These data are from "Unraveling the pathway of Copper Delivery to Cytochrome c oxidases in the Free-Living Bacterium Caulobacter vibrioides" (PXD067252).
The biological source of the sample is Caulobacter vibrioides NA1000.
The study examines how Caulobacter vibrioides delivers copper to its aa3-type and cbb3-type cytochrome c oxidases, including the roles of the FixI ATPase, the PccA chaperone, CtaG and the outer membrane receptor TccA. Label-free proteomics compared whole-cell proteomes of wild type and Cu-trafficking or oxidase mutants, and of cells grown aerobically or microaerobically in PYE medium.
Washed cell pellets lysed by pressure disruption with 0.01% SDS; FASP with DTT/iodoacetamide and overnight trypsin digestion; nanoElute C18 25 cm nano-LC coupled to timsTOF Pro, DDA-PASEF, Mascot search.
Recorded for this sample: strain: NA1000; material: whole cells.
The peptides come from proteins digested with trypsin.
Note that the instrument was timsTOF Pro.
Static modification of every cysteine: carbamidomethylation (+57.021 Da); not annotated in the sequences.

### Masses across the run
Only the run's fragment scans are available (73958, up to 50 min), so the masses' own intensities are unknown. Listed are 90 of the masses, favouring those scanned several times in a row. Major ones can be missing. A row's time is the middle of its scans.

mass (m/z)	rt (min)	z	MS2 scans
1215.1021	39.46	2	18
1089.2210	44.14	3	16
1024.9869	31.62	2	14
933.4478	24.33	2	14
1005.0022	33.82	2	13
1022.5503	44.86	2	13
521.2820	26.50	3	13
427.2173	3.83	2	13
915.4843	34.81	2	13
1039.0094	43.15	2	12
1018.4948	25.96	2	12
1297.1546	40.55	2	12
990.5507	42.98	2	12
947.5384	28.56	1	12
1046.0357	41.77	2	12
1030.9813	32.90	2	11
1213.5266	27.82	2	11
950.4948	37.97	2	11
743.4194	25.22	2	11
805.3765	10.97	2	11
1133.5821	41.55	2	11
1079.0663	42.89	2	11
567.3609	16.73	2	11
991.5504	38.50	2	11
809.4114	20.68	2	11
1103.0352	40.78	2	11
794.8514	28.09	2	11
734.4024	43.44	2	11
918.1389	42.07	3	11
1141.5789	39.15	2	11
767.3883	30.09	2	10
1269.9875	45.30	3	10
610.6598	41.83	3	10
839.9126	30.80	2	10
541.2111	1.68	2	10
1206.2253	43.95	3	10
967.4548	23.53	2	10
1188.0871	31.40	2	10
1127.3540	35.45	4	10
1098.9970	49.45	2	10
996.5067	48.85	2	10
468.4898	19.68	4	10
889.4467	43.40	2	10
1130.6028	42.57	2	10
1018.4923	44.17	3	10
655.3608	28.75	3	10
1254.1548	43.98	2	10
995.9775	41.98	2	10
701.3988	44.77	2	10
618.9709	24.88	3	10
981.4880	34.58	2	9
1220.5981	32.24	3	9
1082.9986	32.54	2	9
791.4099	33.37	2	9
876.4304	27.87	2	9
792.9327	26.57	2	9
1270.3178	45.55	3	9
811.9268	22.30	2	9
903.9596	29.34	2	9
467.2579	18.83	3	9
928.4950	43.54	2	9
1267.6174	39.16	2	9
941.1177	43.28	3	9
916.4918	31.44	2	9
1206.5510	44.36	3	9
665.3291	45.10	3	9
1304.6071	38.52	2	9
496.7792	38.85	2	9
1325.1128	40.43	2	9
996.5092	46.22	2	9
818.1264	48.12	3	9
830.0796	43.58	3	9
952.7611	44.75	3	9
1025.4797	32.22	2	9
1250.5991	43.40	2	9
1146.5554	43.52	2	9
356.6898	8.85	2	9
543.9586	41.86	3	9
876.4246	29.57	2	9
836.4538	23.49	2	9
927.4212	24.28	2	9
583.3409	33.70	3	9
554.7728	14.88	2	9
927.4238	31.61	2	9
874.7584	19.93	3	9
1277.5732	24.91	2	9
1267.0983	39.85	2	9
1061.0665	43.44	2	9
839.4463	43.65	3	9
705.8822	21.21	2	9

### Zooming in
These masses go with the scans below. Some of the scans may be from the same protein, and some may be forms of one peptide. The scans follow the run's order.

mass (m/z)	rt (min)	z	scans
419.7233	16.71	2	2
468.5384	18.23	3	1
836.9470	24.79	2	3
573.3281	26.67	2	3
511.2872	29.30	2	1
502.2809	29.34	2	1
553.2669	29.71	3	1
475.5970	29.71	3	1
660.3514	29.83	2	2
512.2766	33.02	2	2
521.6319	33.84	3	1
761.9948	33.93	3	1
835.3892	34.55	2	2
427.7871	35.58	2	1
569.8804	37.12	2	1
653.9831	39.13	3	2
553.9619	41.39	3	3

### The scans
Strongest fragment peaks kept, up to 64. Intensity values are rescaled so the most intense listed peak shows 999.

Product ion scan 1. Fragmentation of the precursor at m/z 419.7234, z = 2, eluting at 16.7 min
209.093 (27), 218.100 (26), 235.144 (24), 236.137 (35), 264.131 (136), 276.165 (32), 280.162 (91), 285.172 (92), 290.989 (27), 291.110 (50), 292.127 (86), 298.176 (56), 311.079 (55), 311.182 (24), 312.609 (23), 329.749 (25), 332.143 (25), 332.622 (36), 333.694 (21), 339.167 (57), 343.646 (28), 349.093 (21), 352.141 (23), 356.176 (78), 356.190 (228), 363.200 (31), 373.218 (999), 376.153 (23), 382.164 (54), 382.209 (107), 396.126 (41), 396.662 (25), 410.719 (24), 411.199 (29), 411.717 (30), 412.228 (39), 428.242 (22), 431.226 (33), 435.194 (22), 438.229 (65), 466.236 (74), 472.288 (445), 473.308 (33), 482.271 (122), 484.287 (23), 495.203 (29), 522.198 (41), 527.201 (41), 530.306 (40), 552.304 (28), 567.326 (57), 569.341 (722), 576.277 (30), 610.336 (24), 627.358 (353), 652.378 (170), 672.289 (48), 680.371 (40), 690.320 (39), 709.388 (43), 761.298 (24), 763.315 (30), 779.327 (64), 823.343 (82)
Call: GET[Dehydrated]PVPTR 90%
Fragment assignments:
y2: 276.17
y3: 373.22
y4: 472.29
y5: 569.34
y5++: 285.17
y6: 652.38
b5: 466.24
y3-NH3: 356.19
y5-NH3: 552.30
y7-H2O++: 382.21
precursor-H2O++: 410.72
VPT internal: 298.18

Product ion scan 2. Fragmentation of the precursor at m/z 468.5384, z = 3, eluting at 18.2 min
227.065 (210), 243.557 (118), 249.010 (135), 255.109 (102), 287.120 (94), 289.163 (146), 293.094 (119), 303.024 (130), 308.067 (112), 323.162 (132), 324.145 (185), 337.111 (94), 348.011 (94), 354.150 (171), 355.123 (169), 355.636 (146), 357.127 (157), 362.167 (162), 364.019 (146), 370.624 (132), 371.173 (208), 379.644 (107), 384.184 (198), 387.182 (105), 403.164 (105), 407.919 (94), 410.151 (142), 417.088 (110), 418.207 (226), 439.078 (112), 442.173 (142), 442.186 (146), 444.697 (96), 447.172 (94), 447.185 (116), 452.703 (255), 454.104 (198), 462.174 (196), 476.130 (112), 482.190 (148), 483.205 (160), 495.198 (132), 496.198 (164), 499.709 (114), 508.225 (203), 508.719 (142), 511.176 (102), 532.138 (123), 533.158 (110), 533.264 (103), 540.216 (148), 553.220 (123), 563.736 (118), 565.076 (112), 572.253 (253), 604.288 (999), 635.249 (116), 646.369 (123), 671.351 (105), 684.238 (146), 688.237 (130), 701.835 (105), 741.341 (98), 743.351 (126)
Call: QDQQYHWENR 99%
Fragment assignments:
y2: 289.16
y3: 418.21
y4: 604.29
y5: 741.34
y5++: 371.17
y6++: 452.70
y5-H2O++: 362.17
y7-NH3++: 508.23
y8-NH3++: 572.25
b2-NH3: 227.07
b3-NH3: 355.12

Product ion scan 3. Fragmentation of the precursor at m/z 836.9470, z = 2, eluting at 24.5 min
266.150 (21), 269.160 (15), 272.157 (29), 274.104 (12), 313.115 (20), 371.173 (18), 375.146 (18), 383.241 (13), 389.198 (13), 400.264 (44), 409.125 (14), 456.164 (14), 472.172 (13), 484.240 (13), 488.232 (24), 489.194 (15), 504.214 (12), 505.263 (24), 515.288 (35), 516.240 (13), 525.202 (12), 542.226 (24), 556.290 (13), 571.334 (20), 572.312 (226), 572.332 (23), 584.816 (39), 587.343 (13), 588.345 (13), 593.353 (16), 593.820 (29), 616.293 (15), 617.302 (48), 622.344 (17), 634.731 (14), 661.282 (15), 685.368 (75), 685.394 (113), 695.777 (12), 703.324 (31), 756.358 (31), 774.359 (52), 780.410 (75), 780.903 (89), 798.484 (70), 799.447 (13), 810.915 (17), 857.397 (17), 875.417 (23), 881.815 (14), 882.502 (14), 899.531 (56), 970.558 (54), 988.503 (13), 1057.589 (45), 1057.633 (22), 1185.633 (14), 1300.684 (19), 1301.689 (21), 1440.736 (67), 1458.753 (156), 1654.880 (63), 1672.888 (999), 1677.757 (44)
Call: unassigned

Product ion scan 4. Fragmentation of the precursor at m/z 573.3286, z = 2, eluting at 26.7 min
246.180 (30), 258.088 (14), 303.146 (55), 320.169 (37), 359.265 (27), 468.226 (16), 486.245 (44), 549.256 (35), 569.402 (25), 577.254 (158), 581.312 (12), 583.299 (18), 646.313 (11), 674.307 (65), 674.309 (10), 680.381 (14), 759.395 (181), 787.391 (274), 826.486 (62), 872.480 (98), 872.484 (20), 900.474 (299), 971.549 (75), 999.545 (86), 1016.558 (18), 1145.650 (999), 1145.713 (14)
Call: YRPCPLLVK 99%
Fragment assignments:
y2: 246.18
y3: 359.27
y5: 569.40
y7: 826.49
b2: 320.17
b4: 577.25
b5: 674.31
b6: 787.39
b7: 900.47
b8: 999.55
b2-NH3: 303.15
a4: 549.26
a5: 646.31
a6: 759.40
a7: 872.48
a8: 971.55
precursor: 1145.65
PCPL internal: 468.23
PCPLL internal: 581.31
PCPLLV internal: 680.38

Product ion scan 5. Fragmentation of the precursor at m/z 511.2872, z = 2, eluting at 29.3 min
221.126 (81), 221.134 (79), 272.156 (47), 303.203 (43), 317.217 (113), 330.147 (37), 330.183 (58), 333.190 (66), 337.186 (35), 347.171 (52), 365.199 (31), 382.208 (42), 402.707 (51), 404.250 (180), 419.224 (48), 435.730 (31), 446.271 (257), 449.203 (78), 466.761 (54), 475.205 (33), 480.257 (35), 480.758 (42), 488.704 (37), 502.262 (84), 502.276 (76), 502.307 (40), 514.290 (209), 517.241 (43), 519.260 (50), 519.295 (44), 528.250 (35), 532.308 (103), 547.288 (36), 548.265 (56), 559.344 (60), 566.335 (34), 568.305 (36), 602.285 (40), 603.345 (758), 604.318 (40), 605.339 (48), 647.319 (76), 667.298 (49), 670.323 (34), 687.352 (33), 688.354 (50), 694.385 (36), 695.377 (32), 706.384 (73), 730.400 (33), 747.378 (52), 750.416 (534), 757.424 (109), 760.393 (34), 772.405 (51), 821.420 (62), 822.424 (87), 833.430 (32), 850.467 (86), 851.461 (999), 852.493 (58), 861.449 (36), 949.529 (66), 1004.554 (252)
Call: AVTFAQSLGK 99%
Fragment assignments:
y3: 317.22
y4: 404.25
y5: 532.31
y6: 603.35
y7: 750.42
y8: 851.46
b3: 272.16
b4: 419.22
y9-H2O++: 466.76
precursor-H2O++: 502.28
FAQ internal: 347.17

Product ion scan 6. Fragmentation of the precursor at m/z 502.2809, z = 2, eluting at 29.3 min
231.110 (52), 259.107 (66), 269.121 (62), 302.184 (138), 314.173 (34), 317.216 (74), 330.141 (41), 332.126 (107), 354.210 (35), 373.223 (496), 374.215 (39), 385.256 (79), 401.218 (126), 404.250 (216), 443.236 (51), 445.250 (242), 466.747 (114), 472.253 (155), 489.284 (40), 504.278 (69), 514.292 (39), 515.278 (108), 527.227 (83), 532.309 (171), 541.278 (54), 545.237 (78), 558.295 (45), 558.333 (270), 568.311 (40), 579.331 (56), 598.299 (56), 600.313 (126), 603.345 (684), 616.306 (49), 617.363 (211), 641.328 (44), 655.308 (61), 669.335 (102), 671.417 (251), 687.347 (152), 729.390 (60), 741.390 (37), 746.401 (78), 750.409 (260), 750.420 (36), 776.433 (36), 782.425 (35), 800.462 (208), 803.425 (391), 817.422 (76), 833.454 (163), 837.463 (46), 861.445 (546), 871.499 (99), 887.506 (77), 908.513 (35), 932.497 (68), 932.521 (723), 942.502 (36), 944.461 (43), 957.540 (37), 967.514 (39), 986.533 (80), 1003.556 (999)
Against scan 5, this peptide measures about 18.01 Da lighter. The peaks in common include scan 5's y3, y4, y5, y6 and y7. Shifted by that mass: scan 5's b4 to 401.22, y8 to 833.45.
Call: AVT[Dehydrated]FAQSLGK 90%
Fragment assignments:
y3: 317.22
y4: 404.25
y5: 532.31
y6: 603.35
y7: 750.41
y8: 833.45
y9: 932.52
b4: 401.22
b5: 472.25
b6: 600.31
b7: 687.35
y5-H2O: 514.29
y5-NH3: 515.28
b7-H2O: 669.34
b8-H2O: 782.43
a4: 373.22
precursor: 1003.56

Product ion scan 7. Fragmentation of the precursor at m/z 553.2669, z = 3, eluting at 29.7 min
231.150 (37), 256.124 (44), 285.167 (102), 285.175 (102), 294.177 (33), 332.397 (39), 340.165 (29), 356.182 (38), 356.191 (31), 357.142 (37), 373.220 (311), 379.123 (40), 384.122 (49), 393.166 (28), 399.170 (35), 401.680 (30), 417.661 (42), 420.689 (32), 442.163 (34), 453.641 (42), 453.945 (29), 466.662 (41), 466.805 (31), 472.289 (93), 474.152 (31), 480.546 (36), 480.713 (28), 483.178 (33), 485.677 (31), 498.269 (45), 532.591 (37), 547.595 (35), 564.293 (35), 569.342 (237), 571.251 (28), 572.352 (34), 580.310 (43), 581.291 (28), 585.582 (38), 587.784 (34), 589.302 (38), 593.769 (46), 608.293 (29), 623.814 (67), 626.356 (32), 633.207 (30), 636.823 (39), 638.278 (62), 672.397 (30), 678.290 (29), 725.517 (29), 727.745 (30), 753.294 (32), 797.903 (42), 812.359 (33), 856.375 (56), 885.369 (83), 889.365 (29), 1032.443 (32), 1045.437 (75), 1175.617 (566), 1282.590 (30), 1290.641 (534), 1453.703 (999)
Relative to scan 1, the neutral mass is about 819.35 Da heavier. Recurring here: scan 1's y3, y4, y5 and y5++.
Call: GFYDYRGETPVPTR 99%
Fragment assignments:
y3: 373.22
y4: 472.29
y5: 569.34
y5++: 285.18
y10: 1175.62
y11: 1290.64
y12: 1453.70
b6++: 401.68
b10++: 593.77
y3-NH3: 356.19
y9-NH3++: 498.27
y11-H2O++: 636.82
b6-NH3++: 393.17
a3: 340.17
precursor-NH3+++: 547.60
YDY internal: 442.16

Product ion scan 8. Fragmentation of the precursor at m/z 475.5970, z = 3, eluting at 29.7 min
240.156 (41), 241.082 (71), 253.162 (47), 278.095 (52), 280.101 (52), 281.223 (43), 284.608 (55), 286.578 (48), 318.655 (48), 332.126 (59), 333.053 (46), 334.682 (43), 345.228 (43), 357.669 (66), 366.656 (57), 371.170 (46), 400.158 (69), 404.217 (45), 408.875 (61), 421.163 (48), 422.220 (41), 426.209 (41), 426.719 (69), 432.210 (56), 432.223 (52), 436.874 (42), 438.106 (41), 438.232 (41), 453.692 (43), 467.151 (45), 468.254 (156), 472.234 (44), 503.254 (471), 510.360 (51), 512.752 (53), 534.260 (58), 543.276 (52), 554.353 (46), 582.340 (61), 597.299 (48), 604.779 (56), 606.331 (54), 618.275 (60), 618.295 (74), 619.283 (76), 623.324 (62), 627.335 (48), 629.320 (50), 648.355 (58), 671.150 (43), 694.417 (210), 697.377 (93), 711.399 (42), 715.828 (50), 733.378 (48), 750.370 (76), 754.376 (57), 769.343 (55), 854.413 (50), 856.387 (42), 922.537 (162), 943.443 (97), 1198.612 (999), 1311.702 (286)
Call: LIVRPDIDAAEGR 99%
Fragment assignments:
y4: 432.22
y5: 503.25
y6: 618.28
y9: 943.44
y9++: 472.23
y11: 1198.61
y12: 1311.70
b6: 694.42
b8: 922.54
y7-NH3++: 357.67
VRPD internal: 468.25

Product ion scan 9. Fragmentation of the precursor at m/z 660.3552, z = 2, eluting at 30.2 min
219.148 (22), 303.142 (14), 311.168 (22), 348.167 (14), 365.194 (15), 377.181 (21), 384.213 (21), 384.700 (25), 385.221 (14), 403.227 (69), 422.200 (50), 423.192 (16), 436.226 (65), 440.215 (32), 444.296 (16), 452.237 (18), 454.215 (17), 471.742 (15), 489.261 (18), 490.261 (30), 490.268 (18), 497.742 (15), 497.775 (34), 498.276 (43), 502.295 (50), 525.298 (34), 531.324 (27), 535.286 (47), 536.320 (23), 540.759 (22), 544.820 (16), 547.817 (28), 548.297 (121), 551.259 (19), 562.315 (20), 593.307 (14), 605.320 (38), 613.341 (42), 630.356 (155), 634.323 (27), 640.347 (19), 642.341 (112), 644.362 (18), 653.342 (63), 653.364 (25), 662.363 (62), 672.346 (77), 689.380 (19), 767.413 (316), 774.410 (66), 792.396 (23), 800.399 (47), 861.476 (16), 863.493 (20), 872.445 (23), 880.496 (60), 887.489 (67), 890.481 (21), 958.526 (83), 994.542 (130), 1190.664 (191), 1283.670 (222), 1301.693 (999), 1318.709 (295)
Call: EPVNIHQVLDR 99%
Fragment assignments:
y3: 403.23
y4: 502.30
y5: 630.36
y6: 767.41
y6++: 384.21
y7: 880.50
y8: 994.54
y8++: 497.78
y10: 1190.66
b4: 440.22
y3-H2O: 385.22
y5-NH3: 613.34
y8-NH3++: 489.26
b4-H2O: 422.20
b4-NH3: 423.19
b5-H2O: 535.29
b6-H2O: 672.35
b7-H2O: 800.40
PVN internal: 311.17
NIH internal: 365.19

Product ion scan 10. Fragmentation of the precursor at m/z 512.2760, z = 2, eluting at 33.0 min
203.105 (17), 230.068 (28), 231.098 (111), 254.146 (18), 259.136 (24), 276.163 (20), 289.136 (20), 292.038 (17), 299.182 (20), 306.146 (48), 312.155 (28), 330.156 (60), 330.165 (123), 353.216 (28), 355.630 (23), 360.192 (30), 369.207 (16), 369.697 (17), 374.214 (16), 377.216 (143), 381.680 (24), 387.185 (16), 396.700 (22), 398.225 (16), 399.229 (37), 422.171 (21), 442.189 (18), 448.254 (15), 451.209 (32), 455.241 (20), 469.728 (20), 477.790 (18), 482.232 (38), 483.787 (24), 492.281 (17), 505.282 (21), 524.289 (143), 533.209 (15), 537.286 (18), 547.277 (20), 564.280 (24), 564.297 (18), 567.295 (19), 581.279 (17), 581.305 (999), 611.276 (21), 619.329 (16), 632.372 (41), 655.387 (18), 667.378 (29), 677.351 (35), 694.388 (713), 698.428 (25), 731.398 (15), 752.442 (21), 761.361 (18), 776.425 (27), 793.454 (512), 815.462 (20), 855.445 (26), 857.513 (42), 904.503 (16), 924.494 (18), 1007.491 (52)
Call: TEVLGFTTR 99%
Fragment assignments:
y2: 276.16
y3: 377.22
y4: 524.29
y5: 581.31
y6: 694.39
y7: 793.45
b2: 231.10
b3: 330.17
y2-NH3: 259.14
y3-NH3: 360.19
y5-NH3: 564.28
y6-NH3: 677.35
y7-NH3: 776.43
y8-H2O: 904.50
b3-H2O: 312.16
a2: 203.11
GFT internal: 306.15

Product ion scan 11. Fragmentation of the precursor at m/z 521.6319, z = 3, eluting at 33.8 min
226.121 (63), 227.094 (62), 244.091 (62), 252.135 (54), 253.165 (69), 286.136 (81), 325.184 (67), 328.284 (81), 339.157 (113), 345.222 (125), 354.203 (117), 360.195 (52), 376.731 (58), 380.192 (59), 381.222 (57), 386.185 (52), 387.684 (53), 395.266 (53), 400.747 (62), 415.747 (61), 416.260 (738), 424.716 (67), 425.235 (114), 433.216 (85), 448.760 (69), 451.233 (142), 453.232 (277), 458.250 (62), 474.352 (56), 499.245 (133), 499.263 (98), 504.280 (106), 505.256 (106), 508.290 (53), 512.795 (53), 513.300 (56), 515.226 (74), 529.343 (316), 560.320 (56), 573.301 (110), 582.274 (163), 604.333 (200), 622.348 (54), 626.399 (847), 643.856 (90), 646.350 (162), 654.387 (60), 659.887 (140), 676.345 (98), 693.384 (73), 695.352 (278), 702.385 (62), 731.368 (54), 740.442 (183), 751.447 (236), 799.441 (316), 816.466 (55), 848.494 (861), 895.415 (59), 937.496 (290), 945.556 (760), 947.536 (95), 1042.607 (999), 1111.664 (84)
Call: MLAHEIKNPLAGIR 99%
Fragment assignments:
y3: 345.22
y4: 416.26
y5: 529.34
y6: 626.40
y7: 740.44
y12++: 659.89
b4: 453.23
b5: 582.27
b6: 695.35
b8: 937.50
a4: 425.24
HEI internal: 380.19
LAHE internal: 451.23
HEIK internal: 508.29

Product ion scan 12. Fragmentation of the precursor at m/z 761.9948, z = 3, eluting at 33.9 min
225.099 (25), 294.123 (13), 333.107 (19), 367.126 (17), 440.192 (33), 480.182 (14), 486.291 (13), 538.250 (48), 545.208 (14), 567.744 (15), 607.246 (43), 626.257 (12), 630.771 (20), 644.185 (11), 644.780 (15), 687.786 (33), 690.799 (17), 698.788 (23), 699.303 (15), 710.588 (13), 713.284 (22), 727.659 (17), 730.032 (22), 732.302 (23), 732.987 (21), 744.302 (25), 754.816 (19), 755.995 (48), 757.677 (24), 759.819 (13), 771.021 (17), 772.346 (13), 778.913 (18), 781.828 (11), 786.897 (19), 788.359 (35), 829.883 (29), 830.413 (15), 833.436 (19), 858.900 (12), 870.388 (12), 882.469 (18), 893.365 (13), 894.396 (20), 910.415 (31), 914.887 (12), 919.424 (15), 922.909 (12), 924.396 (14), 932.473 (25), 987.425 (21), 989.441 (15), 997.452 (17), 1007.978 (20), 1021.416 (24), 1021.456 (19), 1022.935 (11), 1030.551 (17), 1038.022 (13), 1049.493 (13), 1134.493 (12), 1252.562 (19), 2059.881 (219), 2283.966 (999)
Call: SHSQGEYVFDHSWADAYER 90%
Fragment assignments:
y7: 910.42
y8: 997.45
y9: 1134.49
y9++: 567.74
y11++: 698.79
y14++: 894.40
y15++: 922.91
y17: 2059.88
y18+++: 732.99
b2: 225.10
b4: 440.19
b6: 626.26
b12++: 687.79
y7-NH3: 893.37
y17-H2O++: 1021.46
b3-H2O: 294.12
b5-NH3: 480.18
b8-H2O: 870.39
precursor-H2O+++: 756.00
precursor: 2283.97

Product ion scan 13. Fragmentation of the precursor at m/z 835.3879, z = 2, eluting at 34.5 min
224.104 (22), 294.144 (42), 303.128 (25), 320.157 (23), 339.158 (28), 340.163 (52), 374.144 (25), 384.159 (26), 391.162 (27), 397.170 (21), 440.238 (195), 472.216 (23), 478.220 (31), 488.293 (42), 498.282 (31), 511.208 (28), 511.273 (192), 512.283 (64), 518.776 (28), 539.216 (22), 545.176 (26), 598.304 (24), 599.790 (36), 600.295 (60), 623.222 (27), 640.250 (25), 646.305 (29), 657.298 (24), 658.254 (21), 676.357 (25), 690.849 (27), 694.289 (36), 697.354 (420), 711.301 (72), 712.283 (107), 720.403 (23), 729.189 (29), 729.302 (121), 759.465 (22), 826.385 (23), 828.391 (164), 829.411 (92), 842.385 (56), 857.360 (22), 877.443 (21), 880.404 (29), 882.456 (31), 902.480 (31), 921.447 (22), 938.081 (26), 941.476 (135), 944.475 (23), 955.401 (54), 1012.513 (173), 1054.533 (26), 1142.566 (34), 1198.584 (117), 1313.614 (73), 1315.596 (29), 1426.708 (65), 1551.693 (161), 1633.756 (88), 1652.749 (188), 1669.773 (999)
Call: ENIDGEALMWAHQR 99%
Fragment assignments:
y3: 440.24
y4: 511.27
y5: 697.35
y6: 828.39
y7: 941.48
y8: 1012.51
y10: 1198.58
y10++: 599.79
y11: 1313.61
y11++: 657.30
y12: 1426.71
b7: 729.30
b8: 842.39
b5-H2O: 511.21
b6-H2O: 640.25
b7-H2O: 711.30
b7-NH3: 712.28
b9-H2O: 955.40
precursor-H2O++: 826.39
precursor: 1669.77

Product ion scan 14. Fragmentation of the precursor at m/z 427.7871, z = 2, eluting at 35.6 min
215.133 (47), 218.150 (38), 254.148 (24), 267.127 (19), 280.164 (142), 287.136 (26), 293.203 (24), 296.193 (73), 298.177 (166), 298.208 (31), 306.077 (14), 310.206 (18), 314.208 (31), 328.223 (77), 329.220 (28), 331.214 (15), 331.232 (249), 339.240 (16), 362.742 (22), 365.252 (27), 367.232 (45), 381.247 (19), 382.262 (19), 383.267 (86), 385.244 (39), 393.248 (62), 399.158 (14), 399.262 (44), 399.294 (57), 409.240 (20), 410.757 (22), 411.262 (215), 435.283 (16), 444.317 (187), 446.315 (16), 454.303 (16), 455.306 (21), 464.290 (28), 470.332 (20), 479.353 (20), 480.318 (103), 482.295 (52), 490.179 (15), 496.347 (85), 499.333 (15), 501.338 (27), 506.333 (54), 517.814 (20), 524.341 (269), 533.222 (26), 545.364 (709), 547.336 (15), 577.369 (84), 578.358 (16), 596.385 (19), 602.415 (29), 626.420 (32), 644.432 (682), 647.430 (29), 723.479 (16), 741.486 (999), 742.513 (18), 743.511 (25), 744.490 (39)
Call: LPVTLLAK 99%
Fragment assignments:
y2: 218.15
y3: 331.23
y4: 444.32
y5: 545.36
y6: 644.43
y7: 741.49
b4: 411.26
b5: 524.34
y3-NH3: 314.21
y6-H2O: 626.42
y7-H2O: 723.48
b4-H2O: 393.25
b5-H2O: 506.33
a4: 383.27
a5: 496.35
PVT-H2O internal: 280.16
PVT internal: 298.18
TLL internal: 328.22
TLLA internal: 399.26

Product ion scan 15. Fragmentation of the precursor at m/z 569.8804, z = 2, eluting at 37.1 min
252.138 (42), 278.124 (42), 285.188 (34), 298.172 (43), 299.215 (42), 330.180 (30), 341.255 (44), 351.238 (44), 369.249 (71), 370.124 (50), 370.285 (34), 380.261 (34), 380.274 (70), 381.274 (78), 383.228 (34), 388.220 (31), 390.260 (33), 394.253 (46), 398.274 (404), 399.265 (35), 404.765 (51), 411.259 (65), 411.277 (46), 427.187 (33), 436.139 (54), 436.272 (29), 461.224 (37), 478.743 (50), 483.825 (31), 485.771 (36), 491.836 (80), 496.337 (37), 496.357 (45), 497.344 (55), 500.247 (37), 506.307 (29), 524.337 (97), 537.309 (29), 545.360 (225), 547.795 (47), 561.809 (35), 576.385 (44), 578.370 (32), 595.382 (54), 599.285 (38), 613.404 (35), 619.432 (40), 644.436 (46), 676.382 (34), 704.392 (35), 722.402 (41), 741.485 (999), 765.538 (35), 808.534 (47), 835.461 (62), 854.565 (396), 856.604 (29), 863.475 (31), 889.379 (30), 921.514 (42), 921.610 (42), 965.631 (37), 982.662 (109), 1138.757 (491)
Against scan 14, the neutral mass is about 284.19 Da heavier. Shared peaks include that scan's y5, y6 and y7. Moved by the same mass: scan 14's b5 to 808.53 (b8 here).
Call: GVKLPVTLLAK 99%
Fragment assignments:
y5: 545.36
y6: 644.44
y7: 741.49
y8: 854.57
y9: 982.66
y9++: 491.84
b3: 285.19
b4: 398.27
b8: 808.53
b8++: 404.77
b9: 921.61
y9-NH3: 965.63
b4-H2O: 380.26
b6-H2O: 576.39
precursor: 1138.76
VKL internal: 341.26
LPVT internal: 411.26
PVTLLA internal: 595.38

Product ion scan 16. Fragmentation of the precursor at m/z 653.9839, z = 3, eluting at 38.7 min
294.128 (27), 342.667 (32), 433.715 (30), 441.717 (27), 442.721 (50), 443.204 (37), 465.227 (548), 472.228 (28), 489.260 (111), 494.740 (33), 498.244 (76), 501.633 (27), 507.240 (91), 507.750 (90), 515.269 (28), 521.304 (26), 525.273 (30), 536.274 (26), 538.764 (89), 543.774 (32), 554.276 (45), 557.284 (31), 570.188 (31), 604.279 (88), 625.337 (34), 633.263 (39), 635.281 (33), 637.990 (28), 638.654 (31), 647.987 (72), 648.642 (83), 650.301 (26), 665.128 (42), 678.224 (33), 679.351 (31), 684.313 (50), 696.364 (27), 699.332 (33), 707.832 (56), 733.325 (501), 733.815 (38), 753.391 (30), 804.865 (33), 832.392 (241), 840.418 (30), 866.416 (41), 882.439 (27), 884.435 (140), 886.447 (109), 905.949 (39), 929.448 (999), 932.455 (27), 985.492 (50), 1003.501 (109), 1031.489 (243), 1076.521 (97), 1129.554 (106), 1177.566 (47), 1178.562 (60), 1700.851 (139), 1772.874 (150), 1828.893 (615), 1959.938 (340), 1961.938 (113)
Call: MGASSLHVTFPVEDQWR 99%
Fragment assignments:
y3: 489.26
y4: 604.28
y5: 733.33
y6: 832.39
y7: 929.45
y7++: 465.23
y8: 1076.52
y8++: 538.76
y9: 1177.57
y14: 1700.85
y15++: 886.45
y16: 1828.89
b7: 684.31
b7++: 342.67
b9: 884.44
b9++: 442.72
b10: 1031.49
y3-NH3: 472.23
y4-NH3++: 294.13
y16-H2O++: 905.95
b9-H2O: 866.42
b9-H2O++: 433.72
b10-H2O++: 507.24
a10: 1003.50
precursor-H2O+++: 647.99
precursor: 1959.94
y9 iso1: 1178.56

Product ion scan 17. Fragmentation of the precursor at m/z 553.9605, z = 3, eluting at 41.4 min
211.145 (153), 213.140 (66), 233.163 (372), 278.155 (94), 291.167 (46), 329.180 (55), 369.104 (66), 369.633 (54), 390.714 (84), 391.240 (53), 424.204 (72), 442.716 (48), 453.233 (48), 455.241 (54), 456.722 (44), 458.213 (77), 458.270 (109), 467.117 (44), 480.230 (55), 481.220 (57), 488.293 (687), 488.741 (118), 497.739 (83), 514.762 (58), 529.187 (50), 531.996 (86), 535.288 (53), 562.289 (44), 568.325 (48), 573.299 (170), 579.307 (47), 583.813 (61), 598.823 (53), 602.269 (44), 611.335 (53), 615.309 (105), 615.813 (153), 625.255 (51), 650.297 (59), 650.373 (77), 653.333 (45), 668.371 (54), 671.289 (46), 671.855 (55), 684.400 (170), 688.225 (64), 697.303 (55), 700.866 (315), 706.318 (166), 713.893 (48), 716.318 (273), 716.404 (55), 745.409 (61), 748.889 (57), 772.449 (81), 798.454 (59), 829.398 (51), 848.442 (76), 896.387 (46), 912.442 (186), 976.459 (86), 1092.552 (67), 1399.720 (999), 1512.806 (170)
Call: FIGLHFM[Oxidation]NPVPLMK 99%
Fragment assignments:
y2: 278.16
y3: 391.24
y4: 488.29
y6: 684.40
y7: 798.45
y9: 1092.55
y10++: 615.31
y11++: 671.86
y12: 1399.72
y13: 1512.81
b5: 568.33
b8: 976.46
b8++: 488.74
b8-NH3++: 480.23
b13-NH3++: 748.89
a2: 233.16
PL internal: 211.15
GLHF internal: 455.24
y10++ iso1: 615.81

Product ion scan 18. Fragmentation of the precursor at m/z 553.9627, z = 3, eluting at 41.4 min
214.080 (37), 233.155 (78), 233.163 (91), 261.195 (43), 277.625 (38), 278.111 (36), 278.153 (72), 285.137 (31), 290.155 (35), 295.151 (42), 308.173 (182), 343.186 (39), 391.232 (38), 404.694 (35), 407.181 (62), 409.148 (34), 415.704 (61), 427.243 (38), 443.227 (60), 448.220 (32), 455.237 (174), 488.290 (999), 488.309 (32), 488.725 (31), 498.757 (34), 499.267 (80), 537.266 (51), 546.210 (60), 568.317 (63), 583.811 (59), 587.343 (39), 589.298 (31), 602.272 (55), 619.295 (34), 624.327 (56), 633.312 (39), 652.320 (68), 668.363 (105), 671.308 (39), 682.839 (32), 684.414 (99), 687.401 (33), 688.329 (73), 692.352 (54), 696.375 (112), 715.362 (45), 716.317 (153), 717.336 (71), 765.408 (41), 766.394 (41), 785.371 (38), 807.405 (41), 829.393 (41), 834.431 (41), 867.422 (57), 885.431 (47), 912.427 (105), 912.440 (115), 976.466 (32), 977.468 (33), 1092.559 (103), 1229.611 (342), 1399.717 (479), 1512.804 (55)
The same precursor as scan 17 and at about the same time. The peaks in common include that scan's b8, y2, y3, y4, y6, y9, y12 and y13.
Call: FIGLHFM[Oxidation]NPVPLMK 99%
Fragment assignments:
y2: 278.15
y3: 391.23
y4: 488.29
y6: 684.41
y9: 1092.56
y10: 1229.61
y12: 1399.72
y13: 1512.80
b5: 568.32
b8: 976.47
b9++: 537.27
a2: 233.16
HF internal: 285.14
GLH internal: 308.17
GLHF internal: 455.24
HFM[Oxidation]N internal: 546.21
b8 iso1: 977.47

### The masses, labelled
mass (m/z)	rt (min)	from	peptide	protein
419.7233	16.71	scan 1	GET[Dehydrated]PVPTR	3-hydroxybutyryl-CoA dehydrogenase (A0A0H3C7Q1)
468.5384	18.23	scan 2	QDQQYHWENR	GNAT family N-acetyltransferase (A0A0H3C9C0)
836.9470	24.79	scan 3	not assigned	-
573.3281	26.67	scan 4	YRPCPLLVK	3-hydroxybutyryl-CoA dehydrogenase (A0A0H3C7Q1)
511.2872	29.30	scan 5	AVTFAQSLGK	3-hydroxybutyryl-CoA dehydrogenase (A0A0H3C7Q1)
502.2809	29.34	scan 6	AVT[Dehydrated]FAQSLGK	3-hydroxybutyryl-CoA dehydrogenase (A0A0H3C7Q1)
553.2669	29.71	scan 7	GFYDYRGETPVPTR	3-hydroxybutyryl-CoA dehydrogenase (A0A0H3C7Q1)
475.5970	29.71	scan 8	LIVRPDIDAAEGR	GNAT family N-acetyltransferase (A0A0H3C9C0)
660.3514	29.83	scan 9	EPVNIHQVLDR	histidine kinase (A0A0H3C7H1)
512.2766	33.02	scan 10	TEVLGFTTR	Cobaltochelatase subunit CobT (A0A0H3C7M1)
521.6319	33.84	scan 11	MLAHEIKNPLAGIR	histidine kinase (A0A0H3C7H1)
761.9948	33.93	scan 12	SHSQGEYVFDHSWADAYER	GNAT family N-acetyltransferase (A0A0H3C9C0)
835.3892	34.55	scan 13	ENIDGEALMWAHQR	Cobaltochelatase subunit CobT (A0A0H3C7M1)
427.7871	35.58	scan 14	LPVTLLAK	CDP-diacylglycerol--glycerol-3-phosphate 3-phosphatidyltransferase (A0A0H3CAH8)
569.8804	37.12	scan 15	GVKLPVTLLAK	CDP-diacylglycerol--glycerol-3-phosphate 3-phosphatidyltransferase (A0A0H3CAH8)
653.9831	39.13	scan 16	MGASSLHVTFPVEDQWR	GNAT family N-acetyltransferase (A0A0H3C9C0)
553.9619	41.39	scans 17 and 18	FIGLHFM[Oxidation]NPVPLMK	3-hydroxybutyryl-CoA dehydrogenase (A0A0H3C7Q1)

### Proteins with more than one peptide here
- Scans 1, 4, 5, 6, 7, 17 and 18: 5 peptides of 3-hydroxybutyryl-CoA dehydrogenase (CCNA_00752, A0A0H3C7Q1). These scans cover residues 137-150, 168-177, 257-265 and 279-292 of its 292 residues.
- Scans 2, 8, 12 and 16: 4 peptides of GNAT family N-acetyltransferase (CCNA_02239, A0A0H3C9C0). These scans cover residues 82-100, 123-135, 149-165 and 176-185 of its 390 residues.
- Scans 9 and 11: 2 peptides of histidine kinase (CCNA_01814, A0A0H3C7H1). These scans cover residues 143-156 and 203-213 of its 373 residues.
- Scans 10 and 13: 2 peptides of Cobaltochelatase subunit CobT (CCNA_00708, A0A0H3C7M1). These scans cover residues 443-451 and 507-520 of its 642 residues.
- Scans 14 and 15: 2 peptides of CDP-diacylglycerol--glycerol-3-phosphate 3-phosphatidyltransferase (CCNA_03002, A0A0H3CAH8). These scans cover residues 130-140 of its 205 residues.